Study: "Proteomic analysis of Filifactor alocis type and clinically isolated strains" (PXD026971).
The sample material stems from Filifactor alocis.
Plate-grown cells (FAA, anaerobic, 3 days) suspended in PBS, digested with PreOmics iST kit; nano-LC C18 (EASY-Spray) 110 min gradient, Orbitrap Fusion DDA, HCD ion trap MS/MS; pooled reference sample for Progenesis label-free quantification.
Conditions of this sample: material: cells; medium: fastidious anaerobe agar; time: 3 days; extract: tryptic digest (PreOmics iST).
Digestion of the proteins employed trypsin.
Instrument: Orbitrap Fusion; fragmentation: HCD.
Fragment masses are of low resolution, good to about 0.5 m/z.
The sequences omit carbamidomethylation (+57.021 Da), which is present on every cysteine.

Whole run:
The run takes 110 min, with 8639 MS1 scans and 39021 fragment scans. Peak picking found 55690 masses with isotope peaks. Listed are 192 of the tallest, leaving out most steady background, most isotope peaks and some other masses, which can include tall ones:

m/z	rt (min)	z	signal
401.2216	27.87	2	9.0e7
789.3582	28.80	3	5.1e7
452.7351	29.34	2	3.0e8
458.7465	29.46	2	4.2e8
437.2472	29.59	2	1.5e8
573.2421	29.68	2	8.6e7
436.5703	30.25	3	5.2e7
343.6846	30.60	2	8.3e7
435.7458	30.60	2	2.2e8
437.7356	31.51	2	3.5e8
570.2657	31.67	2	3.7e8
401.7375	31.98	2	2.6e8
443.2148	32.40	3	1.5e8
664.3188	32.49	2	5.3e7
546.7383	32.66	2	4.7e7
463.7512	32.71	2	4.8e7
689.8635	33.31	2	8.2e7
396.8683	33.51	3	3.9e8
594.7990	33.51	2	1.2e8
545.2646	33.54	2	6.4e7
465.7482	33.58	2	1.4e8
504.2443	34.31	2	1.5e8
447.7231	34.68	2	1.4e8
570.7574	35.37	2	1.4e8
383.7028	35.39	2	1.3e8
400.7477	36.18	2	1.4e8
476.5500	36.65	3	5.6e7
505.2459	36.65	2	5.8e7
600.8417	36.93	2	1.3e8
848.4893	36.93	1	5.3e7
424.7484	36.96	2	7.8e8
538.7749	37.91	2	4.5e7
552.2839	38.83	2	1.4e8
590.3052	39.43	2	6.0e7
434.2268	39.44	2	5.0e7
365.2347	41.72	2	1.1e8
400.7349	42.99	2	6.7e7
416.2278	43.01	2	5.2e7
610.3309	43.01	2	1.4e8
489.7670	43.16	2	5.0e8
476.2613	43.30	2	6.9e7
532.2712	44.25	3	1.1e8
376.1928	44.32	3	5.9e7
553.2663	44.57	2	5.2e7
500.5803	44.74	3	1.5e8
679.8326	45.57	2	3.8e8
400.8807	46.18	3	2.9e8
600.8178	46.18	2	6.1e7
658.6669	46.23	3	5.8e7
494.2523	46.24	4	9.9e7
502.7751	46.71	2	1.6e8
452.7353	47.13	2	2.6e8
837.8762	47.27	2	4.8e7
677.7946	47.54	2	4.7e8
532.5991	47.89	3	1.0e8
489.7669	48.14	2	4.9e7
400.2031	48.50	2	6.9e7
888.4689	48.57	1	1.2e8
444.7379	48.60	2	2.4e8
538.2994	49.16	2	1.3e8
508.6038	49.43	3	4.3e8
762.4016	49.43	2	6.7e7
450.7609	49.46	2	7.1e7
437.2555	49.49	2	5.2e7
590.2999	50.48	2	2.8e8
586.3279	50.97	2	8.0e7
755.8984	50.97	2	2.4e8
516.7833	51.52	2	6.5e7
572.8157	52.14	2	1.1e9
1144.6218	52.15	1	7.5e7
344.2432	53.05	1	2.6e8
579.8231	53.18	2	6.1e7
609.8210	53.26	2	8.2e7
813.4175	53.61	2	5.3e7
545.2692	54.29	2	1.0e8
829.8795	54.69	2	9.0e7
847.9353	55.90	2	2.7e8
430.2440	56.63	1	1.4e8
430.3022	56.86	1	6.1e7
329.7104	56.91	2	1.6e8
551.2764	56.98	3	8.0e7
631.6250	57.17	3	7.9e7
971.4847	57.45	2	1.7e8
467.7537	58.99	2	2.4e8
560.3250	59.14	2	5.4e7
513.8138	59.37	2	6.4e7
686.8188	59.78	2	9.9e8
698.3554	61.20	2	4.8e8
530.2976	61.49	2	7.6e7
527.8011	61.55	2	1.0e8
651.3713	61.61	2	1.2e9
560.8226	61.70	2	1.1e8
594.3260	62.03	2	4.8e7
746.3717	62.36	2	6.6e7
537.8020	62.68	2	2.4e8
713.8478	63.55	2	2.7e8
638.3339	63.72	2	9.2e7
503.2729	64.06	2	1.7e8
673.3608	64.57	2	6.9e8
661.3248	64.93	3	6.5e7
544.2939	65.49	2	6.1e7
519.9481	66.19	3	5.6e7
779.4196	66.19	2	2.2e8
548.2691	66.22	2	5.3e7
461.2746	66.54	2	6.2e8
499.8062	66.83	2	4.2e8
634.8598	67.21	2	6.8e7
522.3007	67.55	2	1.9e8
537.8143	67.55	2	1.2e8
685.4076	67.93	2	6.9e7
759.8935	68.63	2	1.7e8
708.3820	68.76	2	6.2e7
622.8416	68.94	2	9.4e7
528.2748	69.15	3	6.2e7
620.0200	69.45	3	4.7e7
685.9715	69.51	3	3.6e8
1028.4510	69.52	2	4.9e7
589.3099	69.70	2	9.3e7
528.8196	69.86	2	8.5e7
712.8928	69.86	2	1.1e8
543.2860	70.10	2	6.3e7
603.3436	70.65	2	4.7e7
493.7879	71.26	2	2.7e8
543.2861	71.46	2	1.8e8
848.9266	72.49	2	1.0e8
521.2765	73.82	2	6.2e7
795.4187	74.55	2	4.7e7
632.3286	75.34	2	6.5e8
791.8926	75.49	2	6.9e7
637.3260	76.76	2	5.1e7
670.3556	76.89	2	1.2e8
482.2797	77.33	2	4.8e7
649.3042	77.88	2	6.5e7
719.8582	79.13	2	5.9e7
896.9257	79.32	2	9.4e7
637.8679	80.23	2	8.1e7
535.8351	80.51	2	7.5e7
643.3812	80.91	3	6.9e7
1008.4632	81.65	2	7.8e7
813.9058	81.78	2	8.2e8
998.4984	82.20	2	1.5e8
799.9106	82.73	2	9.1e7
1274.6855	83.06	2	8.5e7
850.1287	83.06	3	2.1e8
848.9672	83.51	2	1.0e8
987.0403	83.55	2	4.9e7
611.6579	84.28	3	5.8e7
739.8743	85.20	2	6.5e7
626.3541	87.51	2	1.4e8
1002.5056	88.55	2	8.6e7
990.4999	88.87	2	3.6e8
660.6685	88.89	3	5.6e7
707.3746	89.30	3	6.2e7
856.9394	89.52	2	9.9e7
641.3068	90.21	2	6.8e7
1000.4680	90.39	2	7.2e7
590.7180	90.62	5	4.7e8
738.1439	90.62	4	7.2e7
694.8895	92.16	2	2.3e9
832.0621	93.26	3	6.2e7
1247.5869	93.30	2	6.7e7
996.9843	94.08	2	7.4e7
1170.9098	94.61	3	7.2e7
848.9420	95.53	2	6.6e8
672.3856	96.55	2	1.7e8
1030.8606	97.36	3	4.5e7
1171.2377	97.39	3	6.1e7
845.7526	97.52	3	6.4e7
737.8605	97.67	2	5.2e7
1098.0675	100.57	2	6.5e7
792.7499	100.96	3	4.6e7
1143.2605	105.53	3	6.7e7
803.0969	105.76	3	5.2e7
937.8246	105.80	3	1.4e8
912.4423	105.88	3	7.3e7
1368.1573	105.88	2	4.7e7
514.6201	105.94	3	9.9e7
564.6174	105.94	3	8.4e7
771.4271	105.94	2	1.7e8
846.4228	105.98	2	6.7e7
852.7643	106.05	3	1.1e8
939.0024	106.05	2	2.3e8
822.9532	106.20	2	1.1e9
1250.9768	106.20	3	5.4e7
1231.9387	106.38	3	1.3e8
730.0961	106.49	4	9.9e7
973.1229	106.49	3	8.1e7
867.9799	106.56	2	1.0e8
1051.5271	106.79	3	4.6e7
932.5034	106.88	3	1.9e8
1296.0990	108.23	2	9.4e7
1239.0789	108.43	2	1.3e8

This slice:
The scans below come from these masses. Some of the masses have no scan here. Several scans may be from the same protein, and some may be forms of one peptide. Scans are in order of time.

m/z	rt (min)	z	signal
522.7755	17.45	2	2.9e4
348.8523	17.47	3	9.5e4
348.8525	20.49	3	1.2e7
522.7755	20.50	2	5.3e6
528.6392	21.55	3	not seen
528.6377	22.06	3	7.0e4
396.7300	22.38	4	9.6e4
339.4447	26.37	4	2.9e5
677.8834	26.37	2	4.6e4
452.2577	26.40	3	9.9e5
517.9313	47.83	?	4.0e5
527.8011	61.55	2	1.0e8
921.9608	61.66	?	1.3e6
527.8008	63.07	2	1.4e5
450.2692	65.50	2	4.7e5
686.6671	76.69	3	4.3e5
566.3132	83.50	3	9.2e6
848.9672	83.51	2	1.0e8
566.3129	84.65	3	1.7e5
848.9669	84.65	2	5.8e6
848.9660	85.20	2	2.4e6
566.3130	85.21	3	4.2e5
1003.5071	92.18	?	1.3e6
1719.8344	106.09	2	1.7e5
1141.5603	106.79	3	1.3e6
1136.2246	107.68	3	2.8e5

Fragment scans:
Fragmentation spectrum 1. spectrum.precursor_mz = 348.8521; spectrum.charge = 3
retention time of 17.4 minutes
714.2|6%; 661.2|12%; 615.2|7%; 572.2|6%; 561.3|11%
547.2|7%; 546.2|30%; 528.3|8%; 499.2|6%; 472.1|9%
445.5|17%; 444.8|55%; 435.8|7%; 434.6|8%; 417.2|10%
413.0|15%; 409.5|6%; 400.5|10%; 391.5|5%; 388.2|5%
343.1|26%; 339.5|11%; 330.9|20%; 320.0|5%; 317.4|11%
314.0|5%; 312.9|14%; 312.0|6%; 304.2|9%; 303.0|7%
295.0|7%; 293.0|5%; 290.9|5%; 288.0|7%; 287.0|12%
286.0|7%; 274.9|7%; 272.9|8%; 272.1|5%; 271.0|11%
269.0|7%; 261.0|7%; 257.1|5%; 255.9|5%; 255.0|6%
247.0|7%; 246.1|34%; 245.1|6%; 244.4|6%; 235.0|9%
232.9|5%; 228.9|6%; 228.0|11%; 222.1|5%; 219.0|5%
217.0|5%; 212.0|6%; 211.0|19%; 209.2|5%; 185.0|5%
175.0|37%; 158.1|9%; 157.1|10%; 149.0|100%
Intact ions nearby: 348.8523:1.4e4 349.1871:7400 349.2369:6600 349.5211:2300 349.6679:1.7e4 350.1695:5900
Fragment matches: b2+ = 157.1 | y1+ = 175.0 | b3+ = 228.0 | y2-NH3+ = 287.0 | y2+ = 304.2 | prec-H2O+++ = 343.1 | y3+ = 417.2 | y7++ = 444.8 | b5+ = 499.2 | y4+ = 546.2 | y4+ isotope = 547.2 | y5+ = 661.2
Proposed peptide: GVARDEIER
Confidence in the match: 99%
Protein: Elongation factor Tu (tuf, E8RK92)

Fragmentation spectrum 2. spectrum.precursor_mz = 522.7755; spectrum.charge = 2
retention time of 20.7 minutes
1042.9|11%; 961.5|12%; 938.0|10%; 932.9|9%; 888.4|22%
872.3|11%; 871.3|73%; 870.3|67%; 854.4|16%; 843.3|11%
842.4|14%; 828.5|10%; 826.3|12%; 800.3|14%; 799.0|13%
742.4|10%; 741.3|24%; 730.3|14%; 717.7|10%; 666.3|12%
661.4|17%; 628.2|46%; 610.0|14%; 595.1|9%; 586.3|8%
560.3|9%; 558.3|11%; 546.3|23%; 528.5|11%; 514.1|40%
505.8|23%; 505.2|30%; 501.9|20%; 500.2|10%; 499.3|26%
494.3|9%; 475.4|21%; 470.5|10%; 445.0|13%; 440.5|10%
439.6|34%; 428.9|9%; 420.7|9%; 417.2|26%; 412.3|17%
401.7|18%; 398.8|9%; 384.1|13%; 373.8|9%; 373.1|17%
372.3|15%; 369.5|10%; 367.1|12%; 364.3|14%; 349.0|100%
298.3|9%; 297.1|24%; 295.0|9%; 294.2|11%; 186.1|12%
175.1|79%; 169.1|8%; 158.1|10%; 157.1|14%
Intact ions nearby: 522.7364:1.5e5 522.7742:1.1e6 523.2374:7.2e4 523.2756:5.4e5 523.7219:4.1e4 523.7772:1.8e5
The same neutral mass as scan 1, at another charge, but 3 min later. The peaks in common include scan 1's b5+, y1+, y3+, y4+ and y5+.
Fragment matches: b2+ or y1-H2O+ = 157.1 | y1+ = 175.1 | y3+ = 417.2 | y8++ = 494.3 | b5+ = 499.3 | b5+ isotope = 500.2 | prec-H2O++ = 514.1 | y4+ = 546.3 | b6+ = 628.2 | y5+ = 661.4 | b7+ = 741.3 | b7+ isotope = 742.4 | b8+ = 870.3 | y7+ = 888.4
Proposed peptide: GVARDEIER
Confidence in the match: 99%
Protein: Elongation factor Tu (tuf, E8RK92)

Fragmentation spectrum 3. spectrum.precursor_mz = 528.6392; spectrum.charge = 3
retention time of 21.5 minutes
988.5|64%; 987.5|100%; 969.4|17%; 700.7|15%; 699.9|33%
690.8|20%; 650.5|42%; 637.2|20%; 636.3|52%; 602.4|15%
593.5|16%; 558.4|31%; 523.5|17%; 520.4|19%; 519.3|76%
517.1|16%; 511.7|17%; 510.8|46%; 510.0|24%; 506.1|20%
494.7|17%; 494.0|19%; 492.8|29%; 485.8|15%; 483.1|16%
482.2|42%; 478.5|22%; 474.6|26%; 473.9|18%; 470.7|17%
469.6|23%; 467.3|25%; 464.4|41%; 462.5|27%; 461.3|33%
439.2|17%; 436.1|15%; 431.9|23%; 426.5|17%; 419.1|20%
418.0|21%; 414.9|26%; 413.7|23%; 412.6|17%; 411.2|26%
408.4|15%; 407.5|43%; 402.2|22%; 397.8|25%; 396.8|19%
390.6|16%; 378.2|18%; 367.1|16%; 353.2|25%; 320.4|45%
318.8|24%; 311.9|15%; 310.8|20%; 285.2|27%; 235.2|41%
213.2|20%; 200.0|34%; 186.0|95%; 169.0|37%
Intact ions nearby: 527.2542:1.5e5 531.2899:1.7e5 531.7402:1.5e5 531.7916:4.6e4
Fragment matches: b2-NH3+ = 169.0 | b2+ = 186.0 | b3+ = 285.2 | y4+ = 482.2 | y4+ isotope = 483.1 | y9++ = 494.7 | y10++ = 558.4 | y12++ = 650.5 | y13++ = 699.9 | y9+ = 987.5 | y9+ isotope = 988.5
Proposed peptide: GQVLAKPGTIHPHTK
Confidence in the match: 99%
Protein: Elongation factor Tu (tuf, E8RK92)

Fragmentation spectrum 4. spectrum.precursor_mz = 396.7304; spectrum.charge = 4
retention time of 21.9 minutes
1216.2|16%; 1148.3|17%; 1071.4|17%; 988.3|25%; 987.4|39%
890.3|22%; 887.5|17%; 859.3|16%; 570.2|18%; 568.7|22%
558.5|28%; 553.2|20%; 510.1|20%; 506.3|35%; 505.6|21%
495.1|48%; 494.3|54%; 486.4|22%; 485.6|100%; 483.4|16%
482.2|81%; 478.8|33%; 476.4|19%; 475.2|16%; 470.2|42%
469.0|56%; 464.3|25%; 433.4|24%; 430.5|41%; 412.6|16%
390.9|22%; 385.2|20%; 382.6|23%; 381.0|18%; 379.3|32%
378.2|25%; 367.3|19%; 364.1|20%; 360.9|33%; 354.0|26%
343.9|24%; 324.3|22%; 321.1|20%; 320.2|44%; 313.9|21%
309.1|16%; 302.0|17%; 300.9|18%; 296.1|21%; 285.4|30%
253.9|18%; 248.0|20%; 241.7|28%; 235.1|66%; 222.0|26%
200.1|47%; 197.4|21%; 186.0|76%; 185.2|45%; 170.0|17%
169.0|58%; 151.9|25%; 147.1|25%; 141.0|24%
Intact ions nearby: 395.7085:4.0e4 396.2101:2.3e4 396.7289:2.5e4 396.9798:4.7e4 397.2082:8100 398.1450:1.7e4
The same neutral mass as scan 3, in a different charge state and at about the same time. Shared peaks include that scan's b2+, y4+, y9+, y9++ and y10++.
Fragment matches: y1+ = 147.1 | b2-NH3+ = 169.0 | b2+ = 186.0 | b5++ = 235.1 | y4++ = 241.7 | y2+ = 248.0 | y3+ = 385.2 | y4+ = 482.2 | y9++ = 494.3 | y10++ = 558.5 | y8+ = 890.3 | y9+ = 987.4 | y9+ isotope = 988.3
Proposed peptide: GQVLAKPGTIHPHTK
Confidence in the match: 99%
Protein: Elongation factor Tu (tuf, E8RK92)

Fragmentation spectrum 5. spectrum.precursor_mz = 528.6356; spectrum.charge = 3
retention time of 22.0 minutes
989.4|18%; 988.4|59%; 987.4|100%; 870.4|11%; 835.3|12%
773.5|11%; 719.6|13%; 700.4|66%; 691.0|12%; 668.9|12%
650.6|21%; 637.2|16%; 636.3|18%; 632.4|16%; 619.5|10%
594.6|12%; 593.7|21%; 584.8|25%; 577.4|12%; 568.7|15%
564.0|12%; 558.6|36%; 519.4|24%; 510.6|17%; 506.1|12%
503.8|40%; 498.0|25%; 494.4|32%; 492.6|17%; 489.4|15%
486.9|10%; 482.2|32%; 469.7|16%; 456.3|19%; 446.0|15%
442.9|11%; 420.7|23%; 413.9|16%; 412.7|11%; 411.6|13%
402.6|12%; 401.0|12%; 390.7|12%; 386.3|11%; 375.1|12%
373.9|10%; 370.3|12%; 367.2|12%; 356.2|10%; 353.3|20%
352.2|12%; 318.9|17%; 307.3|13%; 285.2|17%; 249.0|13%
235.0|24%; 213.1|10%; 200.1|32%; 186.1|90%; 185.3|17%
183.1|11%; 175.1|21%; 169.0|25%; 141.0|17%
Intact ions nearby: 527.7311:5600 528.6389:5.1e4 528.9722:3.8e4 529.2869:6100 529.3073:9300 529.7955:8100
The same neutral mass as scan 4, in a different charge state and at about the same time. The peaks in common include scan 4's b2+, y4+, y9+, y9++ and y10++.
Fragment matches: b2-NH3+ = 169.0 | b2+ = 186.1 | b3+ = 285.2 | y8++ = 446.0 | y4+ = 482.2 | y9++ = 494.4 | y10++ = 558.6 | y11++ = 593.7 | y5+ = 619.5 | y12++ = 650.6 | b13++ = 668.9 | y13++ = 700.4 | b14++ = 719.6 | y9+ = 987.4 | y9+ isotope = 988.4
Proposed peptide: GQVLAKPGTIHPHTK
Confidence in the match: 90%
Protein: Elongation factor Tu (tuf, E8RK92)

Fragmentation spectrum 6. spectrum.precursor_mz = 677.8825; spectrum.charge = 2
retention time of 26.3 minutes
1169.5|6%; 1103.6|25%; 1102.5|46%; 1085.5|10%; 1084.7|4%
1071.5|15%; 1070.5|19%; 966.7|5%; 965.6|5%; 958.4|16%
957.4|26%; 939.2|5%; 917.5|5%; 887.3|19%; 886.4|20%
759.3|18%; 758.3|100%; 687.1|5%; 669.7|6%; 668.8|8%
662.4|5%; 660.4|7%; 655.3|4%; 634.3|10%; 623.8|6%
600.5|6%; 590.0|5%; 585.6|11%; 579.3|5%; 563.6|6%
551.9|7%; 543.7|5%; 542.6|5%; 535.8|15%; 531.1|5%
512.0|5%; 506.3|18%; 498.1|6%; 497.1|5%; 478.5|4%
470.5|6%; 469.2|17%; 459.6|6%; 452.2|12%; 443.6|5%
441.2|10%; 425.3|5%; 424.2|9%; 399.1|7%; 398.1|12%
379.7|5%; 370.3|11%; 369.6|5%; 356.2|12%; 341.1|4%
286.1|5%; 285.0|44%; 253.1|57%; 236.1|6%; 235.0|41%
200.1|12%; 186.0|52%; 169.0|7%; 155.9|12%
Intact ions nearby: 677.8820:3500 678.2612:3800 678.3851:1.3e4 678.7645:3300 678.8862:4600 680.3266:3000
Compared with scan 5, the neutral mass is about 229.13 Da lighter. Recurring here: that scan's b2+ and b3+. Moved by the same mass, divided by the ion's charge: that scan's y4+ to 253.1 (y2+ here), y9+ to 758.3 (y7+ here), y9++ to 379.7 (y7++ here), y10++ to 443.6 (y8++ here), y12++ to 535.8 (y10++ here).
Fragment matches: y1+ = 155.9 | b2-NH3+ = 169.0 | b2+ = 186.0 | y2-H2O+ = 235.0 | y2+ = 253.1 | b3+ = 285.0 | y7++ = 379.7 | b4+ = 398.1 | a5+ = 441.2 | y8++ = 443.6 | b5-NH3+ = 452.2 | b5+ = 469.2 | y10++ = 535.8 | b6-H2O+ = 579.3 | y11++ = 585.6 | prec-H2O++ = 668.8 | y7+ = 758.3 | y7+ isotope = 759.3 | y8+ = 886.4 | y9+ = 957.4 | y9+ isotope = 958.4 | b10+ = 965.6 | y10+ = 1070.5 | y10+ isotope = 1071.5 | b11-NH3+ = 1085.5 | b11+ = 1102.5 | b11+ isotope = 1103.6 | y11+ = 1169.5
Proposed peptide: GQVLAKPGTIHPH
Confidence in the match: 99%
Protein: Elongation factor Tu (tuf, E8RK92)

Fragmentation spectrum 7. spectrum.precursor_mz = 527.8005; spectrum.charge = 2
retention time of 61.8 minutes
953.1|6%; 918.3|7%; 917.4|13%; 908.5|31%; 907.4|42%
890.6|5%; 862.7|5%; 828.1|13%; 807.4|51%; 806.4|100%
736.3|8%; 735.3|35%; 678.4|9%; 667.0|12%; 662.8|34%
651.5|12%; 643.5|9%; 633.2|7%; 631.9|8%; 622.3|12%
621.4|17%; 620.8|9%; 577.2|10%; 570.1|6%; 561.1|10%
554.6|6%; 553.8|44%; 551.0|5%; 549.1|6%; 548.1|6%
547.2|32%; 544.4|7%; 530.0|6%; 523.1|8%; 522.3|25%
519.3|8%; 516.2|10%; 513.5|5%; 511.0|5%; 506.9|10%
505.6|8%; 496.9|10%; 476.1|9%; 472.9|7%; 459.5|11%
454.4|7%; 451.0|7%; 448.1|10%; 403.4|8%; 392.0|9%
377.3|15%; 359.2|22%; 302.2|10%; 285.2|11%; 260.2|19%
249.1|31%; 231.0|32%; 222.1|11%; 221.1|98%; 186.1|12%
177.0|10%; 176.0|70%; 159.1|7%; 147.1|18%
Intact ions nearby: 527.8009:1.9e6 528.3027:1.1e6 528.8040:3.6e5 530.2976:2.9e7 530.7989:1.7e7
Fragment matches: y1+ = 147.1 | a2+ = 221.1 | b2-H2O+ = 231.0 | b2+ = 249.1 | y2+ = 260.2 | b3-H2O+ = 302.2 | y3+ = 359.2 | y8++ = 454.4 | b5-NH3+ = 516.2 | y4+ = 522.3 | y4+ isotope = 523.1 | y5+ = 621.4 | y6+ = 735.3 | y6+ isotope = 736.3 | y7+ = 806.4 | y7+ isotope = 807.4 | y8+ = 907.4
Proposed peptide: FTANVYVLK
Confidence in the match: 99%
Protein: Elongation factor Tu (tuf, E8RK92)

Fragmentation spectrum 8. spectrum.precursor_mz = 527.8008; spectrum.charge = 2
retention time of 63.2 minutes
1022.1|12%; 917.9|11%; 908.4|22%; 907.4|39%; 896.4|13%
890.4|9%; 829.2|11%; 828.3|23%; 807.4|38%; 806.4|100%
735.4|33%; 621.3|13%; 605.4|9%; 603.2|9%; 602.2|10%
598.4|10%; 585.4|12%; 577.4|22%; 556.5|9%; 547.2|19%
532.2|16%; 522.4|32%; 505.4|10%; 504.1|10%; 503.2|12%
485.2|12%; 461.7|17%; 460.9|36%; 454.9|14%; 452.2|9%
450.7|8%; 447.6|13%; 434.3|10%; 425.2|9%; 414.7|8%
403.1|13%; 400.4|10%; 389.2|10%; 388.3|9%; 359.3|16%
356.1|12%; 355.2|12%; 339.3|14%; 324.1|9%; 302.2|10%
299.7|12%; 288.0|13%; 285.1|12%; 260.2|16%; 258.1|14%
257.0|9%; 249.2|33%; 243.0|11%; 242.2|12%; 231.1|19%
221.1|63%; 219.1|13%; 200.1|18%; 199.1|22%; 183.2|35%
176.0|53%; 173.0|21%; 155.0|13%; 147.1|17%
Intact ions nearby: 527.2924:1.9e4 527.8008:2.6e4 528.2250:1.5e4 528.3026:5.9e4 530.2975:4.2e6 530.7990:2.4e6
Same precursor as scan 7. Recurring here: that scan's y1+, y2+, y3+, y4+, y5+, y6+, y7+ and y8+.
Fragment matches: y1+ = 147.1 | a2+ = 221.1 | b2-H2O+ = 231.1 | y2-H2O+ = 242.2 | b2+ = 249.2 | y2+ = 260.2 | b3-H2O+ = 302.2 | y3+ = 359.3 | b4+ = 434.3 | y4+ = 522.4 | y5+ = 621.3 | y6+ = 735.4 | y7+ = 806.4 | y7+ isotope = 807.4 | b8-H2O+ or y8-NH3+ = 890.4 | y8+ = 907.4
Proposed peptide: FTANVYVLK
Confidence in the match: 99%
Protein: Elongation factor Tu (tuf, E8RK92)

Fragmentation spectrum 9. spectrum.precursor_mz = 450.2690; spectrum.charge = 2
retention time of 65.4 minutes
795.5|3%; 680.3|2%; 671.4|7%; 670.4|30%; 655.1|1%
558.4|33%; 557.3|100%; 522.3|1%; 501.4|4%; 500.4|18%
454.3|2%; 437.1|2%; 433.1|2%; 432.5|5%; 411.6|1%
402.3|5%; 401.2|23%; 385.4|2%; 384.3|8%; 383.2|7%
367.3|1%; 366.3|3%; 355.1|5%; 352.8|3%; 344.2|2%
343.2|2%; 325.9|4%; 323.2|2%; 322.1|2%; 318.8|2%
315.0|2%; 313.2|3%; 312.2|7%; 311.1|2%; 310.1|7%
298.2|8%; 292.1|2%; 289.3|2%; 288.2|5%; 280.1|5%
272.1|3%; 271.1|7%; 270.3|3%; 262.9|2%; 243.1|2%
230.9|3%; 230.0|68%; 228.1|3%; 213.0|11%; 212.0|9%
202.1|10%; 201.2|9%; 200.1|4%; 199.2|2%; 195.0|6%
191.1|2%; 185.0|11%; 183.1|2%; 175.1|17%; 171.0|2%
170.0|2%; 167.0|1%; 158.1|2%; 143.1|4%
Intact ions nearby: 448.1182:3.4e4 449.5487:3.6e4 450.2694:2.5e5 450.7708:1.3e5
Fragment matches: y1-NH3+ = 158.1 | y1+ = 175.1 | a2+ = 202.1 | b2-H2O+ = 212.0 | b2-NH3+ = 213.0 | b2+ = 230.0 | y2-NH3+ = 271.1 | y2+ = 288.2 | y3-NH3+ = 384.3 | y3-NH3+ isotope = 385.4 | y3+ = 401.2 | y3+ isotope = 402.3 | y4+ = 500.4 | y4+ isotope = 501.4 | y5+ = 557.3 | y5+ isotope = 558.4 | y6+ = 670.4 | y6+ isotope = 671.4
Proposed peptide: DNIGVLLR
Confidence in the match: 99%
Protein: Elongation factor Tu (tuf, E8RK92)

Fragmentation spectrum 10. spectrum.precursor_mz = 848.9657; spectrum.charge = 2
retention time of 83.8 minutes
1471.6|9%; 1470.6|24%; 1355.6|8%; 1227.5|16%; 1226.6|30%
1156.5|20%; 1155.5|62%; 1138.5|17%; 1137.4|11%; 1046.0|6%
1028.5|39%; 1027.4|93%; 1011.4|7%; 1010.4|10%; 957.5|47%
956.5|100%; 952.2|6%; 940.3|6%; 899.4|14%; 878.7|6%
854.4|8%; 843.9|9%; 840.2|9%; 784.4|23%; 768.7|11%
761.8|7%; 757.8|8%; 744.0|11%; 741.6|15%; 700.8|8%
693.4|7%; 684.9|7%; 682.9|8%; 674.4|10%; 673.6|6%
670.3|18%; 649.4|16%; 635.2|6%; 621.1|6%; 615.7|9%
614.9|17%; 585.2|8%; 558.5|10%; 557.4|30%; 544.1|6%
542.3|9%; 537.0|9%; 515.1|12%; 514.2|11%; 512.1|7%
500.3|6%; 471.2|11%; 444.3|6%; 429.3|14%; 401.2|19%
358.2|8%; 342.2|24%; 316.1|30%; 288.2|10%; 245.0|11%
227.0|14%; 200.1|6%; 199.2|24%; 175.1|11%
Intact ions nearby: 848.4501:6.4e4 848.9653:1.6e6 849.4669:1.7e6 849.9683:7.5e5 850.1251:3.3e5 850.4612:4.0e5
Compared with scan 9, the neutral mass is about 797.39 Da heavier. Shared peaks include scan 9's y1+, y2+, y3+, y4+ and y5+.
Fragment matches: y1+ = 175.1 | a2+ = 199.2 | b2+ = 227.0 | y2+ = 288.2 | b3+ = 342.2 | y3+ = 401.2 | b4+ = 471.2 | y4+ = 500.3 | a5+ or y10++ = 514.2 | b5+ = 542.3 | y5+ = 557.4 | y5+ isotope = 558.5 | y6+ or b6+ = 670.3 | y7+ = 784.4 | prec-H2O++ = 840.2 | y8+ = 899.4 | y9+ = 956.5 | y9+ isotope = 957.5 | b10-NH3+ or y10-NH3+ = 1010.4 | y10+ = 1027.4 | y10+ isotope = 1028.5 | y11-NH3+ = 1138.5 | y11+ = 1155.5 | y11+ isotope = 1156.5 | y12+ = 1226.6 | y12+ isotope = 1227.5 | y13+ = 1355.6 | y14+ = 1470.6 | y14+ isotope = 1471.6
Proposed peptide: LLDEAQAGDNIGVLLR
Confidence in the match: 99%
Protein: Elongation factor Tu (tuf, E8RK92)

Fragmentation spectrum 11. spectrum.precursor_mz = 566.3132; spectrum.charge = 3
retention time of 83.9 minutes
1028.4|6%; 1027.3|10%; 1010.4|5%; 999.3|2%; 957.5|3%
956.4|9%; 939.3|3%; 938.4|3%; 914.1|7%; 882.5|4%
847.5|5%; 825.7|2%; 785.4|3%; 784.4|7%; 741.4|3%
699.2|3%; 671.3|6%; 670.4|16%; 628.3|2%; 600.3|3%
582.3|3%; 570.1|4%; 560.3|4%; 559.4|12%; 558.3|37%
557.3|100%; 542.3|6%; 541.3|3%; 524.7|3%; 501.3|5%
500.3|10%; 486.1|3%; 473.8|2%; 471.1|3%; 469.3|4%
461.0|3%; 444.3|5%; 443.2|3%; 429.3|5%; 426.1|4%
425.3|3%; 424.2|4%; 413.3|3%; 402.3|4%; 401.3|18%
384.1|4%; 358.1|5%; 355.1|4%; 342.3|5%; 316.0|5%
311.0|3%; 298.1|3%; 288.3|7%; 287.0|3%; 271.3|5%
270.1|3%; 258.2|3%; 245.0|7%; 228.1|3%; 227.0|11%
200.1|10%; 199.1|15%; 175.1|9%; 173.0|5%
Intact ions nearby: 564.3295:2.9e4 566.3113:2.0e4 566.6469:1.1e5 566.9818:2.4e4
The same neutral mass as scan 10, in a different charge state and at about the same time. The peaks in common include scan 10's b5+, y1+, y2+, y3+, y4+, y5+, y7+ and y9+.
Fragment matches: y1+ = 175.1 | a2+ = 199.1 | b2+ = 227.0 | y2+ = 288.3 | y3+ = 401.3 | y3+ isotope = 402.3 | b4+ = 471.1 | y4+ = 500.3 | b5+ = 542.3 | y5+ = 557.3 | y5+ isotope = 558.3 | y6+ or b6+ = 670.4 | b7+ = 741.4 | y7+ = 784.4 | y7+ isotope = 785.4 | y9+ = 956.4 | y9+ isotope = 957.5 | b10+ or y10+ = 1027.3
Proposed peptide: LLDEAQAGDNIGVLLR
Confidence in the match: 99%
Protein: Elongation factor Tu (tuf, E8RK92)

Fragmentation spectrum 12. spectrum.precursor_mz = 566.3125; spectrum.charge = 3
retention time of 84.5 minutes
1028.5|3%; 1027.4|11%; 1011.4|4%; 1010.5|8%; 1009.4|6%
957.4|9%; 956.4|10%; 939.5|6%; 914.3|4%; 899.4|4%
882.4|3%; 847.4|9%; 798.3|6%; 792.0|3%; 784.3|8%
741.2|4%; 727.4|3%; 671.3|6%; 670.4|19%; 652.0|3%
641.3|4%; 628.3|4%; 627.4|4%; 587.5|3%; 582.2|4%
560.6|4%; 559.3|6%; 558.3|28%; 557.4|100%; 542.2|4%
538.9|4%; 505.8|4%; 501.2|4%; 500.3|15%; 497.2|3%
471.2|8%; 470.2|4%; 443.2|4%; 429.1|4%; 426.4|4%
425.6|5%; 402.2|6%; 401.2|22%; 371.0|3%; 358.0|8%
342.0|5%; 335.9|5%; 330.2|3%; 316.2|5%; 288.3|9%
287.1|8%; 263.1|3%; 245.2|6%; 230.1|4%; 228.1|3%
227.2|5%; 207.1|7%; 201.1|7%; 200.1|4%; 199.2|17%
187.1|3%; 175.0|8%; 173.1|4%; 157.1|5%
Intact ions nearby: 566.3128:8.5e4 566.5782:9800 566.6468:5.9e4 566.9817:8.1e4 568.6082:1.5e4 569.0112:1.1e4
Same neutral mass as scan 10, at another charge. Recurring here: that scan's b5+, y1+, y2+, y3+, y4+, y5+, y8+ and y9+.
Fragment matches: y1-H2O+ = 157.1 | y1+ = 175.0 | a2+ = 199.2 | b2+ = 227.2 | y2+ = 288.3 | y3+ = 401.2 | y3+ isotope = 402.2 | b4+ = 471.2 | y4+ = 500.3 | y4+ isotope = 501.2 | b5+ = 542.2 | y5+ = 557.4 | y5+ isotope = 558.3 | y6+ = 670.4 | y6+ isotope = 671.3 | b8+ = 798.3 | y8+ = 899.4 | y9+ = 956.4 | b10+ = 1027.4 | b10+ isotope = 1028.5
Proposed peptide: LLDEAQAGDNIGVLLR
Confidence in the match: 99%
Protein: Elongation factor Tu (tuf, E8RK92)

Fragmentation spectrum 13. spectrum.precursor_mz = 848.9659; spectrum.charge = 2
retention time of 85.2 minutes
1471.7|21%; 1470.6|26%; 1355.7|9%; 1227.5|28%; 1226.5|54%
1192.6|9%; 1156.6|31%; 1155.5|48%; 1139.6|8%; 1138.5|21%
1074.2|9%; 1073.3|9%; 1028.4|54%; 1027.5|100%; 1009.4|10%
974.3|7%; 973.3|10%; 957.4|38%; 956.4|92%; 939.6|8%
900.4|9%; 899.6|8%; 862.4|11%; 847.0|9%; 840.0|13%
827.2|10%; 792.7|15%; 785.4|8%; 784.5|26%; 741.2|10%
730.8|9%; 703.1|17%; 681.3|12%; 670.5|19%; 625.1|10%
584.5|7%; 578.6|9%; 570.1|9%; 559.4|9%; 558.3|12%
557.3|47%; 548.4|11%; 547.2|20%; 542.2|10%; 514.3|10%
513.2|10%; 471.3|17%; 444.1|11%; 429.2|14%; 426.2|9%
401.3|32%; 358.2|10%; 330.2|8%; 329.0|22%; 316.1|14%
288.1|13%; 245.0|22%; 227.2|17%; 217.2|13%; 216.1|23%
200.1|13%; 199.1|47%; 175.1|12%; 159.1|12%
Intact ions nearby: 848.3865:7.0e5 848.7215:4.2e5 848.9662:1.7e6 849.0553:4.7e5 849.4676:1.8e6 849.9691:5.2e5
The same precursor as scan 10. Shared peaks include that scan's y5+, y7+, y8+, y9+, y11+, y12+, y13+ and y14+.
Fragment matches: y1+ = 175.1 | a2+ = 199.1 | b2+ = 227.2 | y2+ = 288.1 | y3+ = 401.3 | b4+ = 471.3 | a5+ or y10++ = 514.3 | b5+ = 542.2 | y5+ = 557.3 | y5+ isotope = 558.3 | y11++ = 578.6 | y6+ = 670.5 | b7+ = 741.2 | y7+ = 784.5 | y7+ isotope = 785.4 | y15++ = 792.7 | prec-H2O++ = 840.0 | y8+ = 899.6 | y9+ = 956.4 | y9+ isotope = 957.4 | b10-H2O+ = 1009.4 | y10+ or b10+ = 1027.5 | y11-NH3+ = 1138.5 | y11-NH3+ isotope = 1139.6 | y11+ = 1155.5 | y11+ isotope = 1156.6 | y12+ = 1226.5 | y12+ isotope = 1227.5 | y13+ = 1355.7 | y14+ = 1470.6 | y14+ isotope = 1471.7
Proposed peptide: LLDEAQAGDNIGVLLR
Confidence in the match: 99%
Protein: Elongation factor Tu (tuf, E8RK92)

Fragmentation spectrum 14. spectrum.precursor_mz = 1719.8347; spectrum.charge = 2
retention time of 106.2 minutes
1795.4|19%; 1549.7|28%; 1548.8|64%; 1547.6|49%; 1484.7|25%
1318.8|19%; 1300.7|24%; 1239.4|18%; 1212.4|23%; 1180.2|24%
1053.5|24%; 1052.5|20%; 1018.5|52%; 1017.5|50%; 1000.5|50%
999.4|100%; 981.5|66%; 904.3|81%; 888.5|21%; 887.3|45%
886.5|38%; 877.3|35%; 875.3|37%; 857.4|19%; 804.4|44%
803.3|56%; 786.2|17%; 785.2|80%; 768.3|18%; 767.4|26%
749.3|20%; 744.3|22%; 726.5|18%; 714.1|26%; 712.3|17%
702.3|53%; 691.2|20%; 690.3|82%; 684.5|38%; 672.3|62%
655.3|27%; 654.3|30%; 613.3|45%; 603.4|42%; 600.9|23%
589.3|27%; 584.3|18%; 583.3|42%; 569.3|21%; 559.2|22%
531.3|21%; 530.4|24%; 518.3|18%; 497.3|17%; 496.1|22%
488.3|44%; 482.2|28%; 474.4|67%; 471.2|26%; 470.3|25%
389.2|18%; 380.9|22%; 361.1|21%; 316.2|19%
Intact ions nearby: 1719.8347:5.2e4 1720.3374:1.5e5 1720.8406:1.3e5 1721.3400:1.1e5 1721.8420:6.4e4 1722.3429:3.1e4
Fragment matches: y3+ = 361.1 | a4+ = 389.2 | y4+ = 474.4 | b5+ = 518.3 | y5+ = 603.4 | b7-H2O+ = 672.3 | b7+ = 690.3 | b7+ isotope = 691.2 | y6+ = 702.3 | b8-H2O+ = 785.2 | b8-H2O+ isotope = 786.2 | b8+ or y7+ = 803.3 | b9-H2O+ = 886.5 | b9+ = 904.3 | b10-H2O+ = 999.4 | b10-H2O+ isotope = 1000.5 | b10+ = 1017.5 | y24++ = 1318.8 | y14+ = 1547.6
Proposed peptide: TTDVTGDITLPDGVEMVM(+15.99)PGDNITM(+15.99)TVELITK
Confidence in the match: 40%
Other contenders: TTDVTGDITLPDGVEM(+15.99)VMPGDNITM(+15.99)TVELITK (40%); TTDVTGDITLPDGVEM(+15.99)VM(+15.99)PGDNITMTVELITK (10%)
Protein: Elongation factor Tu (tuf, E8RK92)

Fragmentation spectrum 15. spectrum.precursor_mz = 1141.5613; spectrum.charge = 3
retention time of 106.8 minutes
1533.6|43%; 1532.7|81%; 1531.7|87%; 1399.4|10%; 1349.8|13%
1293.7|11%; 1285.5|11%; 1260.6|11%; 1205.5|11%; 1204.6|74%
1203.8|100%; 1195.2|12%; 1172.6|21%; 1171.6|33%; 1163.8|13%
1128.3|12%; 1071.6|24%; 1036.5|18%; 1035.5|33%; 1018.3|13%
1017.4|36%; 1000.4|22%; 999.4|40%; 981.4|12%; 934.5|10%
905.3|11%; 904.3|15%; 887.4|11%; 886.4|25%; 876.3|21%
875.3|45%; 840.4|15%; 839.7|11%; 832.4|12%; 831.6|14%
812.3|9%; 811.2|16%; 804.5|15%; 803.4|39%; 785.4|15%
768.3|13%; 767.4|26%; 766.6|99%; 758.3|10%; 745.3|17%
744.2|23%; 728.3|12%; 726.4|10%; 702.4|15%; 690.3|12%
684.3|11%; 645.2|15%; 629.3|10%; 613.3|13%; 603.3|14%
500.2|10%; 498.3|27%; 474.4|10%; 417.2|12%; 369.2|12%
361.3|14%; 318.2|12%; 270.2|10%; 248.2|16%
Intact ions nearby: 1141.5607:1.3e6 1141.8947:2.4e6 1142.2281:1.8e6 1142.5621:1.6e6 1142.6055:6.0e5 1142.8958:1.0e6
Fragment matches: y2+ = 248.2 | b3+ = 318.2 | y3+ = 361.3 | b4+ = 417.2 | y4+ = 474.4 | b5-H2O+ = 500.2 | y5+ = 603.3 | b7+ = 690.3 | y6+ = 702.4 | y14++ = 766.6 | y7-H2O+ or b8-H2O+ = 785.4 | y7+ = 803.4 | y7+ isotope = 804.5 | b9-H2O+ = 886.4 | b9-H2O+ isotope = 887.4 | b9+ = 904.3 | y8+ = 934.5 | b10-H2O+ = 999.4 | b10-H2O+ isotope = 1000.4 | b10+ = 1017.4 | b10+ isotope = 1018.3 | y9+ = 1035.5 | y9+ isotope = 1036.5 | y22++ = 1203.8 | y23++ = 1260.6 | y14+ = 1531.7 | y14+ isotope = 1532.7
Proposed peptide: TTDVTGDITLPDGVEMVM(+15.99)PGDNITMTVELITK
Confidence in the match: 50%
Other contenders: TTDVTGDITLPDGVEM(+15.99)VMPGDNITMTVELITK (40%)
Protein: Elongation factor Tu (tuf, E8RK92)

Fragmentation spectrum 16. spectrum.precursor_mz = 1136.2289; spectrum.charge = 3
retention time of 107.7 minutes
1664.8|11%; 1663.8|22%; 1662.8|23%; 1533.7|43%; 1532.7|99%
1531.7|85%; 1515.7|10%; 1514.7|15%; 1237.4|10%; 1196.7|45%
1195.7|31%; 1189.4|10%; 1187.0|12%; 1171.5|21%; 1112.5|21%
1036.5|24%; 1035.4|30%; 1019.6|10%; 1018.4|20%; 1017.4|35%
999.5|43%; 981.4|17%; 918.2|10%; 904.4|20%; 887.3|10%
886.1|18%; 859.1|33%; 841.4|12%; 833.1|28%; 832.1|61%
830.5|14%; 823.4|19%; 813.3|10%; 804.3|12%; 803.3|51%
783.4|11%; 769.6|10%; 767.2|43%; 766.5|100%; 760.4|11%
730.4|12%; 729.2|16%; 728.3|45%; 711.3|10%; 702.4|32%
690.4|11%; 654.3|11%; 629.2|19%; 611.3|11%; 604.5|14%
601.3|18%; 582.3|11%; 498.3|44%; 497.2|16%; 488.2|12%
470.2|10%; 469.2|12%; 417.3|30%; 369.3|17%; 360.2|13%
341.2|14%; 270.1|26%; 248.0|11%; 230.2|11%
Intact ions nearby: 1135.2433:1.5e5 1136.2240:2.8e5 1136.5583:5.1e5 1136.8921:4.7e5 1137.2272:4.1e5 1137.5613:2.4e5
Fragment matches: y2+ = 248.0 | y6+ = 702.4 | y14++ = 766.5 | b8+ or y7+ = 803.3 | b16++ = 823.4 | y15++ = 832.1 | b9+ = 904.4 | b10-H2O+ = 999.5 | b10+ = 1017.4 | y9+ = 1035.4 | y9+ isotope = 1036.5 | y22++ = 1195.7 | b24++ = 1237.4 | y14+ = 1531.7 | y14+ isotope = 1532.7 | y15+ = 1662.8 | y15+ isotope = 1663.8
Proposed peptide: TTDVTGDITLPDGVEMVMPGDNITMTVELITK
Confidence in the match: 90%
Protein: Elongation factor Tu (tuf, E8RK92)

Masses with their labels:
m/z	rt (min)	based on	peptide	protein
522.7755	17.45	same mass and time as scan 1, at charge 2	GVARDEIER	tuf
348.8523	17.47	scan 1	GVARDEIER	tuf
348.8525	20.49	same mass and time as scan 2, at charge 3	GVARDEIER	tuf
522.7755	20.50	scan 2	GVARDEIER	tuf
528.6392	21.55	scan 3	GQVLAKPGTIHPHTK	tuf
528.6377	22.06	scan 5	GQVLAKPGTIHPHTK	tuf
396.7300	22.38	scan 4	GQVLAKPGTIHPHTK	tuf
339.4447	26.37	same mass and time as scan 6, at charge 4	GQVLAKPGTIHPH	tuf
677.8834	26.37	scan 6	GQVLAKPGTIHPH	tuf
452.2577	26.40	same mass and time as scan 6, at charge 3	GQVLAKPGTIHPH	tuf
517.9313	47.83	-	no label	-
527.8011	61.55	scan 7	FTANVYVLK	tuf
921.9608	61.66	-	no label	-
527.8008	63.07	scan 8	FTANVYVLK	tuf
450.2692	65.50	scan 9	DNIGVLLR	tuf
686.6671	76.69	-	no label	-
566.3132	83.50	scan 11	LLDEAQAGDNIGVLLR	tuf
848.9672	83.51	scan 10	LLDEAQAGDNIGVLLR	tuf
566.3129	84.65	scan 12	LLDEAQAGDNIGVLLR	tuf
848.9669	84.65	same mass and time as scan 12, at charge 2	LLDEAQAGDNIGVLLR	tuf
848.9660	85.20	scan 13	LLDEAQAGDNIGVLLR	tuf
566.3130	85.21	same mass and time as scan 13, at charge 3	LLDEAQAGDNIGVLLR	tuf
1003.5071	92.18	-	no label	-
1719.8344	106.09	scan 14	TTDVTGDITLPDGVEMVM(+15.99)PGDNITM(+15.99)TVELITK (site uncertain)	tuf
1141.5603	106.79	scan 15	TTDVTGDITLPDGVEMVM(+15.99)PGDNITMTVELITK (site uncertain)	tuf
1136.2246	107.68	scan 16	TTDVTGDITLPDGVEMVMPGDNITMTVELITK	tuf

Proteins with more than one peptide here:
- Scans 1, 2, 3, 4, 5, 6, 7, 8, 9, 10, 11, 12, 13, 14, 15 and 16: 7 peptides of Elongation factor Tu (tuf, E8RK92). These scans cover residues 268-316 and 338-369 of its 397 residues.